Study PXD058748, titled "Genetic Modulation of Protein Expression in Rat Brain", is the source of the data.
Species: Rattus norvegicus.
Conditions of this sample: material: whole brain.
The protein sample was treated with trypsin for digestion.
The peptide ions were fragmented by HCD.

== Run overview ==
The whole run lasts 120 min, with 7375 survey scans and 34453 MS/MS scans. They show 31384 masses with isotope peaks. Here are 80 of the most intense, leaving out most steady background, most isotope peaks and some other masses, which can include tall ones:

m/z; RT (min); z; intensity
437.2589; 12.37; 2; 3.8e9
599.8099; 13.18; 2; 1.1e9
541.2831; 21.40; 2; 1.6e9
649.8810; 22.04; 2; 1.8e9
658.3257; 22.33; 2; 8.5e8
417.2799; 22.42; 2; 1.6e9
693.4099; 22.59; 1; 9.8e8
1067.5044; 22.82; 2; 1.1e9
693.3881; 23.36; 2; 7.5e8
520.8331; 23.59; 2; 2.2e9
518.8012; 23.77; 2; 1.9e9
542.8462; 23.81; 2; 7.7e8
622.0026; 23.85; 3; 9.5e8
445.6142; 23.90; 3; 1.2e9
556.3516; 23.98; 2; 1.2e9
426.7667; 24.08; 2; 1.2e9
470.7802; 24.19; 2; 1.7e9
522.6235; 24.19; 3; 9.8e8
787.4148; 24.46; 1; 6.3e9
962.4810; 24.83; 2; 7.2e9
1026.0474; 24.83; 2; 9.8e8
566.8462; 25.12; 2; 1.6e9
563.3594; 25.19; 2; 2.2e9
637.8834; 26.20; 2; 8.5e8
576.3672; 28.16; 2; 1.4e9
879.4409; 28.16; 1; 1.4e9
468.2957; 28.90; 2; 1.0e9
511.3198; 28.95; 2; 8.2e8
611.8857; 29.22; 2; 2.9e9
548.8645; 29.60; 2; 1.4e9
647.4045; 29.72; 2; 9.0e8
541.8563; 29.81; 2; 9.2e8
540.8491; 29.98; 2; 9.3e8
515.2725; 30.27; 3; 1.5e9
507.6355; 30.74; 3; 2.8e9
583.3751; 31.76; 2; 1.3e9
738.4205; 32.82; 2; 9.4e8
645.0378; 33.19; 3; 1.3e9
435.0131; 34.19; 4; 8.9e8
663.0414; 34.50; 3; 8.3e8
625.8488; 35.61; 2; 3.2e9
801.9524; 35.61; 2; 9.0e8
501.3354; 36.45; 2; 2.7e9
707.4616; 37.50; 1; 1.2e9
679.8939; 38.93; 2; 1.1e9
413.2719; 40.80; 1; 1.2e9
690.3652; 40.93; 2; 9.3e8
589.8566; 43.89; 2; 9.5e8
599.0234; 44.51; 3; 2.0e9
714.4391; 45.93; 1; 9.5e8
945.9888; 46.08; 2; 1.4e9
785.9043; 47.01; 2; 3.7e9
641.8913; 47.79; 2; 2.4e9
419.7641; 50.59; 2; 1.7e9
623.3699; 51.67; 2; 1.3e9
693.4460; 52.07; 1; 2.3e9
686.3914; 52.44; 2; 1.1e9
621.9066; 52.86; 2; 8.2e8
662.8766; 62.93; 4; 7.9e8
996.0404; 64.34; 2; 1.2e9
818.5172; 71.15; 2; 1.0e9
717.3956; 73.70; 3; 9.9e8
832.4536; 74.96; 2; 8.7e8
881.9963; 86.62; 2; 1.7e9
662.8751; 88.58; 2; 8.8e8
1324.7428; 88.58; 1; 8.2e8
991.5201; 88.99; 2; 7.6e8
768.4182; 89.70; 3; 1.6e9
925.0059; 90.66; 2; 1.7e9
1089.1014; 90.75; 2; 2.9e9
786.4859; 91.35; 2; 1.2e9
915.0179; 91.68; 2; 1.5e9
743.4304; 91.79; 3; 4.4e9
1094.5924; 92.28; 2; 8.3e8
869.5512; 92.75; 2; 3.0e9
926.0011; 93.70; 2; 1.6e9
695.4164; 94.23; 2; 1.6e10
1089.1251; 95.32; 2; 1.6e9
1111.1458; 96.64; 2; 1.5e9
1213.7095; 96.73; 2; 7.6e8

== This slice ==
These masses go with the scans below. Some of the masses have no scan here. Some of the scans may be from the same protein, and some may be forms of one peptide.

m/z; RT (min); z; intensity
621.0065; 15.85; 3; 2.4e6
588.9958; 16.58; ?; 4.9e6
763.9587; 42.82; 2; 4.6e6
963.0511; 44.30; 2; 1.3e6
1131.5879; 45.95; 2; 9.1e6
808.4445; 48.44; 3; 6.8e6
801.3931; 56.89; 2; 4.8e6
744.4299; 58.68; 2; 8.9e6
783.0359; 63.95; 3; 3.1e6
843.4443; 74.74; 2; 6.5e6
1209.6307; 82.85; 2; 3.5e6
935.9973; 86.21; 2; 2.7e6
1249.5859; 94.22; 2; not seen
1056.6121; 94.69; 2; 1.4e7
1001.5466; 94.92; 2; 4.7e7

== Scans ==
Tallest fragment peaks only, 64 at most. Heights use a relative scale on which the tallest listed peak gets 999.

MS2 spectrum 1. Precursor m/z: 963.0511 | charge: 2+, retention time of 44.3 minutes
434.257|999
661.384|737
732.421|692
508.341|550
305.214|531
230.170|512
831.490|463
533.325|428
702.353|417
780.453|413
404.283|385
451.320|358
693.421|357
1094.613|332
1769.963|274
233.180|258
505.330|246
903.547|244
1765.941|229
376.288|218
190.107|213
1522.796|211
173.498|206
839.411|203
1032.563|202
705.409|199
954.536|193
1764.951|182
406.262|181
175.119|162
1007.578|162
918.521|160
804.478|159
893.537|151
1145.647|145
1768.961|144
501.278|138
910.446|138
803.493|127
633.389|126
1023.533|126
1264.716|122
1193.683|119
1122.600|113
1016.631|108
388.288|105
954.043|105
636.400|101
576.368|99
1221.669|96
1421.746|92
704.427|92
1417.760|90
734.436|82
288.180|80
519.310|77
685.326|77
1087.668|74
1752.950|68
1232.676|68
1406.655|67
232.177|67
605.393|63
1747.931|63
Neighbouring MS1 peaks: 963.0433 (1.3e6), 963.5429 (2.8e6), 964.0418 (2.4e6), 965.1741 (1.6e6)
Best match: [TMTpro]-EVQAVSNLSGQGK[TMTpro] (0.99)
From: Protein BANP (Banp, A0A8I6A1X0)
Assigned peaks:
434.257: b1
661.384: b3
732.421: b4
508.341: y2
305.214: tag ion
831.490: b5
533.325: b2
780.453: y5
451.320: y1
693.421: y4
1094.613: y8
505.330: a2
1032.563: b7
954.536: parent-NH3 2+
406.262: a1
1007.578: y7
918.521: b6
893.537: y6
1145.647: b8
803.493: a5
633.389: a3
1264.716: y10
1193.683: y9
954.043: parent-H2O 2+
636.400: y3
704.427: a4
1417.760: b11
1232.676: b9
Another precursor seems to contribute: [TMTpro]-VTAEVVLAHPGGGSTAR (2+, m/z 963.54): y1 175.119, b3 576.368, y8 702.353, b4 705.409, b5 804.478, y9 839.411, b6 903.547, y10 910.446, b7 1016.631, y11 1023.533, b8 1087.668, y12 1122.600, y13 1221.669, y15 1421.746, y16 1522.796

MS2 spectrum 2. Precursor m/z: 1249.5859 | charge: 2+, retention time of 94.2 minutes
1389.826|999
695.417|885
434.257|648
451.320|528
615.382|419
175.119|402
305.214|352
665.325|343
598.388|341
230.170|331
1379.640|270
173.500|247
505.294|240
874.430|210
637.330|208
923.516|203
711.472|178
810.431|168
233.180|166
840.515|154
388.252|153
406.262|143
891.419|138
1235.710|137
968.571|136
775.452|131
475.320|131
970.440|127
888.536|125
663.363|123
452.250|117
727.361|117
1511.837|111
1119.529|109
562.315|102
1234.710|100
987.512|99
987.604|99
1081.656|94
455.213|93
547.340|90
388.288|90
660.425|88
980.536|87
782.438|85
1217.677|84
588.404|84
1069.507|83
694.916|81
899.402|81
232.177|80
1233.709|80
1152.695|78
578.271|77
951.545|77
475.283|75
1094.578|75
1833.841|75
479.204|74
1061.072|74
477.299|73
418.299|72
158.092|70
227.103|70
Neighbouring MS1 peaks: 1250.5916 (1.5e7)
Best match: [TMTpro]-EAC[Carbamidomethyl]PELDYFVAFSSVSC[Carbamidomethyl]GR (0.99)
From: Fatty acid synthase (Fasn, P12785)
Assigned peaks:
434.257: b1
175.119: y1
305.214: tag ion
665.325: b3
1379.640: y12
505.294: b2
637.330: a3
406.262: a1
891.419: b5
970.440: y9
1119.529: b7
455.213: internal-PELD
1069.507: y10
899.402: y8
578.271: y5
479.204: y4
477.299: a2
158.092: y1-NH3
Another precursor seems to contribute: [TMTpro]-M[Oxidation]SSTFIGNSTAIQELFK[TMTpro] (2+, m/z 1249.68): y1 451.320, y2 598.388, y3 711.472, b4 727.361, y4 840.515, b5 874.430, y5 968.571, b6 987.512, y6 1081.656, y7 1152.695, y11 1511.837

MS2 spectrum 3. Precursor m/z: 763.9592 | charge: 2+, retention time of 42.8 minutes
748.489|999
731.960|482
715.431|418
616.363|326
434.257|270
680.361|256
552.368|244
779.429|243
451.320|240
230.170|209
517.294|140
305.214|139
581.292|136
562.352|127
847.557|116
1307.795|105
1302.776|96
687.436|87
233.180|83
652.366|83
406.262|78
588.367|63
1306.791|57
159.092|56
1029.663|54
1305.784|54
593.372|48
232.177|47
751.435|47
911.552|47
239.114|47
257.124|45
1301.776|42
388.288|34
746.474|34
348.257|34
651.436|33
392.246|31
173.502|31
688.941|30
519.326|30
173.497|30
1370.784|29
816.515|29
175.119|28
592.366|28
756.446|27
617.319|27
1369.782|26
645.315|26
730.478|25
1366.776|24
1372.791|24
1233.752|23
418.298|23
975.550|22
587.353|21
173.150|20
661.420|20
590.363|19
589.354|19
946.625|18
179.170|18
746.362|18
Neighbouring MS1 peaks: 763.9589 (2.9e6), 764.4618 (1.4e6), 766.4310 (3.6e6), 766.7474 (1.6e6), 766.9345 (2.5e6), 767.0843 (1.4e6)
Best match: [TMTpro]-EM[Oxidation]VVPVTK[TMTpro] (0.99)
From: Echinoderm microtubule-associated protein-like 1 (Eml1, Q4V8C3)
Assigned peaks:
748.489: y4
731.960: parent-CH4SO 2+
715.431: b4-CH4SO
616.363: b3-CH4SO
434.257: b1
680.361: b3
552.368: y2
779.429: b4
451.320: y1
517.294: b2-CH4SO
305.214: tag ion
581.292: b2
847.557: y5
652.366: a3
406.262: a1
1029.663: y7-CH4SO
751.435: a4
911.552: b6-CH4SO
651.436: y3
730.478: y4-H2O
975.550: b6
946.625: y6

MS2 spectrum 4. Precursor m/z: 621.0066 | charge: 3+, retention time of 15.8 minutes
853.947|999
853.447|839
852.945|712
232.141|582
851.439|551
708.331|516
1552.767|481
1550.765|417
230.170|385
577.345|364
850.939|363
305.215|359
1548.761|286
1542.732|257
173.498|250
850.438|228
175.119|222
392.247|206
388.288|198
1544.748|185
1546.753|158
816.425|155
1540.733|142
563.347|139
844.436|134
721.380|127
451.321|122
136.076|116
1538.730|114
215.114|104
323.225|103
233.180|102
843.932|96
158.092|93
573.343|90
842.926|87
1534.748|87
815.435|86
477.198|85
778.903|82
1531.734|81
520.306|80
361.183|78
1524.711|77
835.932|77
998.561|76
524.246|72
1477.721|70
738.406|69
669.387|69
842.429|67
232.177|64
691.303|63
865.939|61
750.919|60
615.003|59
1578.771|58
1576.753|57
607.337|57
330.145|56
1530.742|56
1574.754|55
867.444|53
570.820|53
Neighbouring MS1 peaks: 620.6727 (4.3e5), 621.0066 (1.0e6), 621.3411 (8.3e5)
Best match: [TMTpro]-SQSNK[TMTpro]PSYEGR (0.99)
From: Secretogranin-1 (Chgb, O35314)
Assigned peaks:
232.141: y2
708.331: y6
577.345: b5 2+
305.215: tag ion
175.119: y1
392.247: b1
721.380: b4
136.076: immonium Y
215.114: y2-NH3
158.092: y1-NH3
815.435: b9 2+
477.198: internal-PSYE
520.306: b2
361.183: y3
524.246: y4
669.387: b7 2+
691.303: y6-NH3
750.919: b8 2+
615.003: parent-H2O 3+
607.337: b3
570.820: y7 2+

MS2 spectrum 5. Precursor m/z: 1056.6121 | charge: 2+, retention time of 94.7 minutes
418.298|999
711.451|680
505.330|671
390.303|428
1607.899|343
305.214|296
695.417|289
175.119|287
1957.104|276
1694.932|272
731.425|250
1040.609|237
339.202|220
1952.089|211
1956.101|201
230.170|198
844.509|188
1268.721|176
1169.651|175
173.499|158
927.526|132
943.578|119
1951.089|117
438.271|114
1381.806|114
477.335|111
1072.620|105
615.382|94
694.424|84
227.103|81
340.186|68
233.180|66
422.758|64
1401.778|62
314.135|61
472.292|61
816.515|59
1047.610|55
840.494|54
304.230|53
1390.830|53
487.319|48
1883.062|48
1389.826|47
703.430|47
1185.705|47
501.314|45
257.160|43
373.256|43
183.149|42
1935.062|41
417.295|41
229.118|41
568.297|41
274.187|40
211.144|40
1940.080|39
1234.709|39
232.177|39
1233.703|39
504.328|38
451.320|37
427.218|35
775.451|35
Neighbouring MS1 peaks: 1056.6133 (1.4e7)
Best match: [TMTpro]-LSPEIVELSEPLQVVR (0.99)
From: Transmembrane prolyl 4-hydroxylase (P4htm, A6I372)
Assigned peaks:
418.298: b1
711.451: y6
505.330: b2
390.303: a1
1607.899: y14
305.214: tag ion
175.119: y1
1694.932: y15
731.425: b4
1040.609: y9
339.202: internal-PLQ
844.509: b5
1268.721: y11
1169.651: y10
927.526: y8
943.578: b6
438.271: internal-PLQV
1381.806: y12
477.335: a2
1072.620: b7
694.424: y6-NH3
227.103: internal-PE
340.186: internal-PEI
1401.778: b10
314.135: internal-SPE
816.515: a5
1047.610: parent-H2O 2+
840.494: y7
487.319: b2-H2O
703.430: a4
1185.705: b8
501.314: y4
257.160: y2-NH3
373.256: y3
183.149: internal-PL-CO
229.118: internal-VE
568.297: internal-PEIVE
274.187: y2
211.144: internal-PL
427.218: internal-SPEI

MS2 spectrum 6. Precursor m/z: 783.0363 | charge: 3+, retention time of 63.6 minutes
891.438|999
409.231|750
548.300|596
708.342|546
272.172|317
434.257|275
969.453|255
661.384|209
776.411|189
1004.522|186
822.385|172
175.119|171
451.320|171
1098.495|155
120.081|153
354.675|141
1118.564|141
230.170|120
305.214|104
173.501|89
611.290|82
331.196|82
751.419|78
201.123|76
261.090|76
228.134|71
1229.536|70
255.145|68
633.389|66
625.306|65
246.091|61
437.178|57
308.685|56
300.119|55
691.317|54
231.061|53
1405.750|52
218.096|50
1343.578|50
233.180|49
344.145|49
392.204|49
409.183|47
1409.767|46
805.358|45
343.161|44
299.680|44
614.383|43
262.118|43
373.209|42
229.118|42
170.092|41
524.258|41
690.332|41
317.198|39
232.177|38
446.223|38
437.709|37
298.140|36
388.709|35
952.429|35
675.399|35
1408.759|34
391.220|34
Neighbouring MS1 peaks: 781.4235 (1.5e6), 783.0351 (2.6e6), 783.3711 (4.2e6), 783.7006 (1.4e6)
Best match: [TMTpro]-ENIDDLNMEFNPSDHPR (0.99)
From: Cyclin Y (Ccny, A0A8I5ZU57)
Assigned peaks:
891.438: b5
409.231: y3
548.300: b2
708.342: y6
272.172: y2
434.257: b1
969.453: y8
661.384: b3
776.411: b4
1004.522: b6
822.385: y7
175.119: y1
1098.495: y9
120.081: immonium F
354.675: y6 2+
1118.564: b7
305.214: tag ion
611.290: y5
201.123: internal-ID-CO
261.090: internal-ME
228.134: internal-NI
1229.536: y10
255.145: y2-NH3
633.389: a3
246.091: internal-NM
437.178: internal-PSDH
300.119: internal-PSD
691.317: y6-NH3
231.061: internal-DD
218.096: internal-NM-CO
1343.578: y11
344.145: internal-IDD
392.204: y3-NH3
805.358: y7-NH3
343.161: internal-NID
262.118: internal-FN
229.118: internal-ID
524.258: y4
690.332: y6-H2O
952.429: y8-NH3
391.220: y3-H2O

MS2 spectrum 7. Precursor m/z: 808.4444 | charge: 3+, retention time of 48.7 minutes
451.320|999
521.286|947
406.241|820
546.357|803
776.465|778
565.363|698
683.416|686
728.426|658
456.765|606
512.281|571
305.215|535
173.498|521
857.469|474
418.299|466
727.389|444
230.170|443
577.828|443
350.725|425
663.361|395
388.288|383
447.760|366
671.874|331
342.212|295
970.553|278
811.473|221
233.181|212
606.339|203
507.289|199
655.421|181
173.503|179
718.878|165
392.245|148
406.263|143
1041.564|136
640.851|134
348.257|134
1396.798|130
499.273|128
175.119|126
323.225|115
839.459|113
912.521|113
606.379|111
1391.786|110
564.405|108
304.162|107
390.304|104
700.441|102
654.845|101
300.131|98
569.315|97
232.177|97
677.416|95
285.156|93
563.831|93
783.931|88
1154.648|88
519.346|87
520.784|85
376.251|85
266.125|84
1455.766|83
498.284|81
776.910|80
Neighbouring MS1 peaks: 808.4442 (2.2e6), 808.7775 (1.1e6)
Best match: [TMTpro]-LQHQTELGNQLEYNK[TMTpro] (0.99)
From: Isoform 2 of Serine/threonine-protein kinase TAO2 (Taok2, Q9JLS3-2) (or a close relative)
Assigned peaks:
451.320: y1
521.286: b6 2+
406.241: b4 2+
546.357: b2
565.363: y2
683.416: b3
728.426: y3
456.765: b5 2+
512.281: b6-H2O 2+
305.215: tag ion
857.469: y4
418.299: b1
727.389: b10 2+
577.828: b7 2+
663.361: b9 2+
447.760: b5-H2O 2+
342.212: b3 2+
970.553: y5
811.473: b4
606.339: b8 2+
655.421: a3
718.878: b10-NH3 2+
1041.564: b6
839.459: y4-H2O
912.521: b5
390.304: a1
654.845: b9-NH3 2+
300.131: internal-GNQ
569.315: b7-NH3 2+
285.156: internal-LGN
783.931: b11 2+
1154.648: b7
266.125: internal-QH

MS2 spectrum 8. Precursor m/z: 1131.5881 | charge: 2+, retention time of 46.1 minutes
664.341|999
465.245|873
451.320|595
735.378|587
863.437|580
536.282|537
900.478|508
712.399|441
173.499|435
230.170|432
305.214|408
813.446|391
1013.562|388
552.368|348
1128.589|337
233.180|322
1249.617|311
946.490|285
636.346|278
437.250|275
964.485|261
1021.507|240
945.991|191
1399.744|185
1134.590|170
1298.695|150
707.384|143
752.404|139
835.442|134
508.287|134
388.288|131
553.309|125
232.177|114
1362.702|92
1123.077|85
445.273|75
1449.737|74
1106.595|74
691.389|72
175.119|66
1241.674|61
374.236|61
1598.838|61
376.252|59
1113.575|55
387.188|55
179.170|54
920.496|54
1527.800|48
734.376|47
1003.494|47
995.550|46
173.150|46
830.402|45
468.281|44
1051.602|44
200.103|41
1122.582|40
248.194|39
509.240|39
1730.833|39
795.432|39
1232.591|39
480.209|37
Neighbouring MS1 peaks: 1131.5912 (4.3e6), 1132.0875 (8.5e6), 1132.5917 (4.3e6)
Best match: [TMTpro]-C[Carbamidomethyl]AQAQTGIDLSTC[Carbamidomethyl]TK[TMTpro] (0.99)
From: Cell cycle and apoptosis regulator 2 (Ccar2, F1LM55)
Assigned peaks:
664.341: b3
465.245: b1
451.320: y1
735.378: b4
863.437: b5
536.282: b2
900.478: y5
712.399: y3
305.214: tag ion
813.446: y4
1013.562: y6
552.368: y2
1128.589: y7
1249.617: b9
636.346: a3
437.250: a1
964.485: b6
1021.507: b7
1399.744: y10
1134.590: b8
1298.695: y9
707.384: a4
835.442: a5
508.287: a2
1362.702: b10
1123.077: parent-NH3 2+
1449.737: b11
1106.595: a8
1241.674: y8
1598.838: y12
387.188: internal-TGID
1527.800: y11
1003.494: b7-H2O
995.550: y6-H2O
200.103: internal-AQ
1122.582: parent-H2O 2+
795.432: y4-H2O
1232.591: b9-NH3

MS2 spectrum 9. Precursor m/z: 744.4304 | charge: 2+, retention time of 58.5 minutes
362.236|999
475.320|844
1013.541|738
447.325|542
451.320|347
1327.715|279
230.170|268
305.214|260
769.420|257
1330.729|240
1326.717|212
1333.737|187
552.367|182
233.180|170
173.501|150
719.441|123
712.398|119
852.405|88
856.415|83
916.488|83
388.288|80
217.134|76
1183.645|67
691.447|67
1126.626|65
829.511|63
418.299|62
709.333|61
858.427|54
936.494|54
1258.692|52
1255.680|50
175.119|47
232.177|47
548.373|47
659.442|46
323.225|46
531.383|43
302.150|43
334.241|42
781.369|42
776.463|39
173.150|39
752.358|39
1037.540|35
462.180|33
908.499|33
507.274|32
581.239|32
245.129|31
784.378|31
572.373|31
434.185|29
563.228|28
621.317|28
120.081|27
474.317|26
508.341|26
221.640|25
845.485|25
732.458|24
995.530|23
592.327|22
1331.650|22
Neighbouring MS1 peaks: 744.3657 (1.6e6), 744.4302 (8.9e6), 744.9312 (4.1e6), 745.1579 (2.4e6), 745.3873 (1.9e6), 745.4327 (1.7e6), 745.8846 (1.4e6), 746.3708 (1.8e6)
Best match: [TMTpro]-GLPFGC[Carbamidomethyl]TK[TMTpro] (0.99)
From: Heterogeneous nuclear ribonucleoprotein F (Hnrnpf, Q794E4)
Assigned peaks:
362.236: b1
475.320: b2
1013.541: y6
447.325: a2
451.320: y1
305.214: tag ion
769.420: y4
552.367: y2
719.441: b4
712.398: y3
916.488: y5
217.134: internal-PF-CO
691.447: a4
1126.626: y7
936.494: b6
302.150: internal-PFG
334.241: a1
776.463: b5
1037.540: b7
462.180: internal-PFGC[Carbamidomethyl]
908.499: a6
507.274: y6 2+
245.129: internal-PF
572.373: b3
563.228: internal-PFGC[Carbamidomethyl]T
120.081: immonium F
995.530: y6-H2O

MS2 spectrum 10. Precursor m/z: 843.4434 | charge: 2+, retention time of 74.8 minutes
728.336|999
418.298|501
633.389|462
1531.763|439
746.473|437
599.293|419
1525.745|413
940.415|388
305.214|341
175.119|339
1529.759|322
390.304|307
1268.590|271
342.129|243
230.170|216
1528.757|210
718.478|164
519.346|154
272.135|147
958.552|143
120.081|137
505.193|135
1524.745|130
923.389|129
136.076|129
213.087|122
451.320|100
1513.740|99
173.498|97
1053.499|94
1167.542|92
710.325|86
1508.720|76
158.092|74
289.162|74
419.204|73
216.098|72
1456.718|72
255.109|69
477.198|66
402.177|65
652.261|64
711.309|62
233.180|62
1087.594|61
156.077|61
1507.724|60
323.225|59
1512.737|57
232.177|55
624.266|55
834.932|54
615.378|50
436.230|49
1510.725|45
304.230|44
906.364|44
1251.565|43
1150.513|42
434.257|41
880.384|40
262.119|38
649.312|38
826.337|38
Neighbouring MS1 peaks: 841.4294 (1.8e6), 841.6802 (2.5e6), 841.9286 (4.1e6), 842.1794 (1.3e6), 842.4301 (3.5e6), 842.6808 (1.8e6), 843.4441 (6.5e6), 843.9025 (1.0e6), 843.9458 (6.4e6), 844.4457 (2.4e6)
Best match: [TMTpro]-ITNIPDEYFNR (0.99)
From: Lumican (Lum, P51886)
Assigned peaks:
728.336: y5
418.298: b1
633.389: b3
746.473: b4
599.293: y4
940.415: y7
305.214: tag ion
175.119: y1
390.304: a1
1268.590: y10
342.129: internal-PDE
718.478: a4
519.346: b2
272.135: y2-NH3
958.552: b6
120.081: immonium F
505.193: internal-PDEY
923.389: y7-NH3
136.076: immonium Y
213.087: internal-PD
1053.499: y8
1167.542: y9
710.325: y5-H2O
158.092: y1-NH3
289.162: y2
419.204: y3-NH3
216.098: internal-TN
652.261: internal-PDEYF
711.309: y5-NH3
1087.594: b7
834.932: parent-NH3 2+
615.378: b3-H2O
436.230: y3
1251.565: y10-NH3
1150.513: y9-NH3
262.119: internal-FN
826.337: y6-NH3

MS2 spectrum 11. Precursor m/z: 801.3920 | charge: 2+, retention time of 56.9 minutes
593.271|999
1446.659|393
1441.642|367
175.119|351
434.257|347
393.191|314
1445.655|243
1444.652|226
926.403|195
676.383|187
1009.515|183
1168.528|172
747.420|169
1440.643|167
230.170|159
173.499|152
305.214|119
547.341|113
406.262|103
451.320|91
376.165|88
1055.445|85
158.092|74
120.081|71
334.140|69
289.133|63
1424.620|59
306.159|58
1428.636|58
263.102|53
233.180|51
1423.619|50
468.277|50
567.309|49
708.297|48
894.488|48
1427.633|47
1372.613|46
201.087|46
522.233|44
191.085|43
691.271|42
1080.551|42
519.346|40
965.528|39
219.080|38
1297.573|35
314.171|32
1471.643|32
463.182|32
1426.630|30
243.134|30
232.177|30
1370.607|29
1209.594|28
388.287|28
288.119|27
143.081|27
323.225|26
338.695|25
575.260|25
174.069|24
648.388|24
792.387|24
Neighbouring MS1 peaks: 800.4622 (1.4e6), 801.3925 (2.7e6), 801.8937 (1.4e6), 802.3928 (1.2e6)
Best match: [TMTpro]-EIEAFDAESMR (0.99)
From: Isoform 2 of Serine/threonine-protein kinase TAO2 (Taok2, Q9JLS3-2) (or a close relative)
Assigned peaks:
593.271: y5
175.119: y1
434.257: b1
393.191: y3
926.403: y8
676.383: b3
1009.515: b6
1168.528: y10
747.420: b4
305.214: tag ion
547.341: b2
406.262: a1
376.165: y3-NH3
1055.445: y9
158.092: y1-NH3
120.081: immonium F
334.140: internal-AFD
289.133: y2-NH3
306.159: y2
263.102: internal-FD
708.297: y6
894.488: b5
201.087: internal-EA
522.233: y4
191.085: internal-SM-CO
691.271: y6-NH3
1080.551: b7
519.346: a2
219.080: internal-SM
314.171: internal-IEA
463.182: internal-EAFD
243.134: internal-IE
1209.594: b8
288.119: internal-AES
575.260: y5-H2O
648.388: a3
792.387: parent-H2O 2+

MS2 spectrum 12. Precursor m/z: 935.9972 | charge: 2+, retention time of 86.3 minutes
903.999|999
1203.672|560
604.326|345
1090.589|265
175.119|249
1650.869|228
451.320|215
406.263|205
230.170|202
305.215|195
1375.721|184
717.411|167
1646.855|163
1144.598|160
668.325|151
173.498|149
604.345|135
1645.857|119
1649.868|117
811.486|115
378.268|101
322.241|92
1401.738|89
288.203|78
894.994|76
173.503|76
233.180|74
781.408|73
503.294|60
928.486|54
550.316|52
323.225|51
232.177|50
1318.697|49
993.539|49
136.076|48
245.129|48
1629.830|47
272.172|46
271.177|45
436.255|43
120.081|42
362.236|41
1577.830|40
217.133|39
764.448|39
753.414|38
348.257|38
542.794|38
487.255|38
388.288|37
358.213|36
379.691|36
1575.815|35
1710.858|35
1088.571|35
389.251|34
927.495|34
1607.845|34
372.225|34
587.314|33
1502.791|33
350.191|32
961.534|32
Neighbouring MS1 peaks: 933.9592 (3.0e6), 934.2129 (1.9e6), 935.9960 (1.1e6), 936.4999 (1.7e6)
Best match: [TMTpro]-TM[Oxidation]DLPFLETNTLR (0.99)
From: 1-phosphatidylinositol 4,5-bisphosphate phosphodiesterase gamma-1 (Plcg1, P10686)
Assigned peaks:
903.999: parent-CH4SO 2+
1203.672: y10
604.326: b3-CH4SO
1090.589: y9
175.119: y1
406.263: b1
305.215: tag ion
717.411: b4-CH4SO
668.325: b3
604.345: y5
378.268: a1
1401.738: y12-CH4SO
288.203: y2
781.408: b4
503.294: y4
1318.697: y11
993.539: y8
271.177: y2-NH3
120.081: immonium F
753.414: a4
487.255: internal-PFLE
358.213: internal-LPF
389.251: y3
372.225: y3-NH3
587.314: y5-NH3
961.534: b6-CH4SO

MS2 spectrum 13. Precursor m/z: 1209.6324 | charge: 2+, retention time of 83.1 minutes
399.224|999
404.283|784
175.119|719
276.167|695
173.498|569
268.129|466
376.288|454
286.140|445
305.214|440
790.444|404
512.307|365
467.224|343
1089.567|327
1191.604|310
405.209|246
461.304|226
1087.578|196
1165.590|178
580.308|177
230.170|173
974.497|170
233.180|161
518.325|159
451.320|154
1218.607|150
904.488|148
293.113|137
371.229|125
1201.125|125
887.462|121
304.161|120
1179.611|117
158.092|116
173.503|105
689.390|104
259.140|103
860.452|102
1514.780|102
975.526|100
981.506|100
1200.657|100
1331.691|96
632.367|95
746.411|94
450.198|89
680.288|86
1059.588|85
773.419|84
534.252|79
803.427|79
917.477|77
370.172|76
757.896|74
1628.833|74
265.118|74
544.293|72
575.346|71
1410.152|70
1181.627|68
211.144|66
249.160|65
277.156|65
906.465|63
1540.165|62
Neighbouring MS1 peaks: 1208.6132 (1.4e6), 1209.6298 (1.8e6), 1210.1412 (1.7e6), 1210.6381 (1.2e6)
Best match: [TMTpro]-VGGGGGGGGGGLLENANPLIYER (0.99)
From: Cytosolic iron-sulfur assembly component 2B (Ciao2b, D3Z8Q7)
Assigned peaks:
404.283: b1
175.119: y1
376.288: a1
305.214: tag ion
790.444: y6
467.224: y3
1089.567: y9
461.304: b2
1087.578: b12
580.308: y4
974.497: b11
518.325: b3
1218.607: y10
904.488: y7
293.113: internal-YE
1201.125: parent-NH3 2+
887.462: y7-NH3
304.161: y2
158.092: y1-NH3
689.390: b6
860.452: b9
1514.780: b16
975.526: y8
1200.657: b13
1331.691: y11
632.367: b5
746.411: b7
450.198: y3-NH3
1059.588: a12
773.419: y6-NH3
803.427: b8
917.477: b10
1628.833: b17
265.118: internal-YE-CO
575.346: b4
211.144: internal-PL
249.160: internal-IY-CO
277.156: internal-IY

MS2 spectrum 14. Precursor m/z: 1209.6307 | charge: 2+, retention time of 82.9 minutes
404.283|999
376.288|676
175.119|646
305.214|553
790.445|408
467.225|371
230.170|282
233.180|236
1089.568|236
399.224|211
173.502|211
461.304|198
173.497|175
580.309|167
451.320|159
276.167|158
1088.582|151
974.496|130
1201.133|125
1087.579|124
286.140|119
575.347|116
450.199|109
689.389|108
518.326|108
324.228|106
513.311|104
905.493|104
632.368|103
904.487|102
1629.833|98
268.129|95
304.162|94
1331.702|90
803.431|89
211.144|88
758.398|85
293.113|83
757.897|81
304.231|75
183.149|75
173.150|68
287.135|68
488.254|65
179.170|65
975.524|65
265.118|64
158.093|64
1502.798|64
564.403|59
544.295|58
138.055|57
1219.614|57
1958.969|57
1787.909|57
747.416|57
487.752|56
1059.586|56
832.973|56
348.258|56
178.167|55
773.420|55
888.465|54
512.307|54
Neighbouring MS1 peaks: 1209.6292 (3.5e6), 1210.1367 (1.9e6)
The same precursor as scan 13 and at about the same time. Recurring here: scan 13's y2, y3, y4, y6, y7, y8, y9 and y11.
Best match: [TMTpro]-VGGGGGGGGGGLLENANPLIYER (0.90)
From: Cytosolic iron-sulfur assembly component 2B (Ciao2b, D3Z8Q7)
Assigned peaks:
404.283: b1
376.288: a1
175.119: y1
305.214: tag ion
790.445: y6
467.225: y3
1089.568: y9
461.304: b2
580.309: y4
1088.582: b12 13C
974.496: b11
1201.133: parent-NH3 2+
1087.579: b12
575.347: b4
450.199: y3-NH3
689.389: b6
518.326: b3
324.228: internal-PLI
905.493: y7 13C
632.368: b5
904.487: y7
304.162: y2
1331.702: y11
803.431: b8
211.144: internal-PL
293.113: internal-YE
183.149: internal-PL-CO
287.135: y2-NH3
975.524: y8
265.118: internal-YE-CO
158.093: y1-NH3
1059.586: a12
773.420: y6-NH3

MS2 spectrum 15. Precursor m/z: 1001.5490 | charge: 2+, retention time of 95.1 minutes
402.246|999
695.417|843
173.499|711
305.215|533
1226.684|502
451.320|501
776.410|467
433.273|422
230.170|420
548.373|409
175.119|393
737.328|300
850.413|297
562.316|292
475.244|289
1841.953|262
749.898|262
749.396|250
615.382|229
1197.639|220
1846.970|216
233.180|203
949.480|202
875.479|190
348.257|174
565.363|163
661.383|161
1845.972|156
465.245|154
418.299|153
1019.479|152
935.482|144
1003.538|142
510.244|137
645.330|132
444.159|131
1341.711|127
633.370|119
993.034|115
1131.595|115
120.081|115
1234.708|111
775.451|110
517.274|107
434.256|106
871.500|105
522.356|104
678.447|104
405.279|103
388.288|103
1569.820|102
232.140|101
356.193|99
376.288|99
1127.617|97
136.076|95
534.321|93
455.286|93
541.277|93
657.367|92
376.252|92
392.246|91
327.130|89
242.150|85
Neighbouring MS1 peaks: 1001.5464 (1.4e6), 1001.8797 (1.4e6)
Best match: [TMTpro]-QEVDVQQLIQDAVGR (0.99)
From: Gasdermin E (Gsdme, F1MAG0)
Assigned peaks:
402.246: y4
305.215: tag ion
1226.684: y11
776.410: b4
433.273: b1
175.119: y1
562.316: b2
875.479: b5
661.383: b3
1003.538: b6
645.330: y6
1341.711: y12
993.034: parent-NH3 2+
1131.595: b7
517.274: y5
871.500: y8
405.279: a1
1569.820: y14
232.140: y2
356.193: internal-VQQ
1127.617: y10
534.321: a2

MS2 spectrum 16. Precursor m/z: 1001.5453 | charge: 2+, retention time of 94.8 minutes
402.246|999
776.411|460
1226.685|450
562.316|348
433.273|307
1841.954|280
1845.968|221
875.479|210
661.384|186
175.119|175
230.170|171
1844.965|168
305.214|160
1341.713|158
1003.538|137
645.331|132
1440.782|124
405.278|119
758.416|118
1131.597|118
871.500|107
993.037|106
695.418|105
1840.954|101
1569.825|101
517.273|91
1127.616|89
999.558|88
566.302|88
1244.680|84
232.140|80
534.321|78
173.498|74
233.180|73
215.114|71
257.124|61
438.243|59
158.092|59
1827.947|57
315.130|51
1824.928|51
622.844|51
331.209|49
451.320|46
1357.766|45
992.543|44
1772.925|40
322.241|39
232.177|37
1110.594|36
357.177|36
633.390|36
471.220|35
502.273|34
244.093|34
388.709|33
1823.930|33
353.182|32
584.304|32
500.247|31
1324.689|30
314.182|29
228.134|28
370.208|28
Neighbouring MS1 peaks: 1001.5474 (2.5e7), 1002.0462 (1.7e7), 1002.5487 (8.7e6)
Same precursor as scan 15 and at about the same time. Shared peaks include that scan's y4, y5, y6, y8, y10, y11, y12 and y14.
Best match: [TMTpro]-QEVDVQQLIQDAVGR (0.99)
From: Gasdermin E (Gsdme, F1MAG0)
Assigned peaks:
402.246: y4
776.411: b4
1226.685: y11
562.316: b2
433.273: b1
875.479: b5
661.384: b3
175.119: y1
305.214: tag ion
1341.713: y12
1003.538: b6
645.331: y6
1440.782: y13
405.278: a1
758.416: y7
1131.597: b7
871.500: y8
993.037: parent-NH3 2+
1569.825: y14
517.273: y5
1127.616: y10
999.558: y9
1244.680: b8
232.140: y2
534.321: a2
215.114: y2-NH3
257.124: internal-QQ
158.092: y1-NH3
315.130: internal-QDA
331.209: y3
1357.766: b9
992.543: parent-H2O 2+
1110.594: y10-NH3
357.177: internal-IQD
633.390: a3
471.220: internal-DVQQ
244.093: internal-QD
500.247: y5-NH3
1324.689: y12-NH3
314.182: y3-NH3
228.134: internal-VQ
370.208: internal-QQL

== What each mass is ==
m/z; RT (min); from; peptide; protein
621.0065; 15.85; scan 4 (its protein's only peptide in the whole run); [TMTpro]-SQSNK[TMTpro]PSYEGR; Chgb (rests on one peptide)
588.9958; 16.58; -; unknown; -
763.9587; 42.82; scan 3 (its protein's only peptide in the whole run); [TMTpro]-EM[Oxidation]VVPVTK[TMTpro]; Eml1 (rests on one peptide)
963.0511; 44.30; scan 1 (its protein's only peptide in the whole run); [TMTpro]-EVQAVSNLSGQGK[TMTpro]; Banp (rests on one peptide)
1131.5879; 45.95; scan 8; [TMTpro]-C[Carbamidomethyl]AQAQTGIDLSTC[Carbamidomethyl]TK[TMTpro]; Ccar2
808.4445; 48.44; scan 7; [TMTpro]-LQHQTELGNQLEYNK[TMTpro]; Taok2 (or a close relative)
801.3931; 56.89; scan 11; [TMTpro]-EIEAFDAESMR; Taok2 (or a close relative)
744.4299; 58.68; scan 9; [TMTpro]-GLPFGC[Carbamidomethyl]TK[TMTpro]; Hnrnpf
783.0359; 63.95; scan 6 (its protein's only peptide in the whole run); [TMTpro]-ENIDDLNMEFNPSDHPR; Ccny (rests on one peptide)
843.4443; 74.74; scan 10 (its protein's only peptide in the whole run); [TMTpro]-ITNIPDEYFNR; Lum (rests on one peptide)
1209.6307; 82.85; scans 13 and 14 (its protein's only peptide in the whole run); [TMTpro]-VGGGGGGGGGGLLENANPLIYER; Ciao2b (rests on one peptide)
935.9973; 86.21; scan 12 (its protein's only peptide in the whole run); [TMTpro]-TM[Oxidation]DLPFLETNTLR; Plcg1 (rests on one peptide)
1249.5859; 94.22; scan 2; [TMTpro]-EAC[Carbamidomethyl]PELDYFVAFSSVSC[Carbamidomethyl]GR; Fasn
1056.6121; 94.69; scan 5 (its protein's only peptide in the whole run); [TMTpro]-LSPEIVELSEPLQVVR; P4htm (rests on one peptide)
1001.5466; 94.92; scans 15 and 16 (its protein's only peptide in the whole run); [TMTpro]-QEVDVQQLIQDAVGR; Gsdme (rests on one peptide)

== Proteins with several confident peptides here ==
- Scans 7 and 11: 2 peptides of Isoform 2 of Serine/threonine-protein kinase TAO2 (Taok2, Q9JLS3-2). These scans cover residues 716-730 and 910-920 of its 1056 residues. Each could also come from a close relative.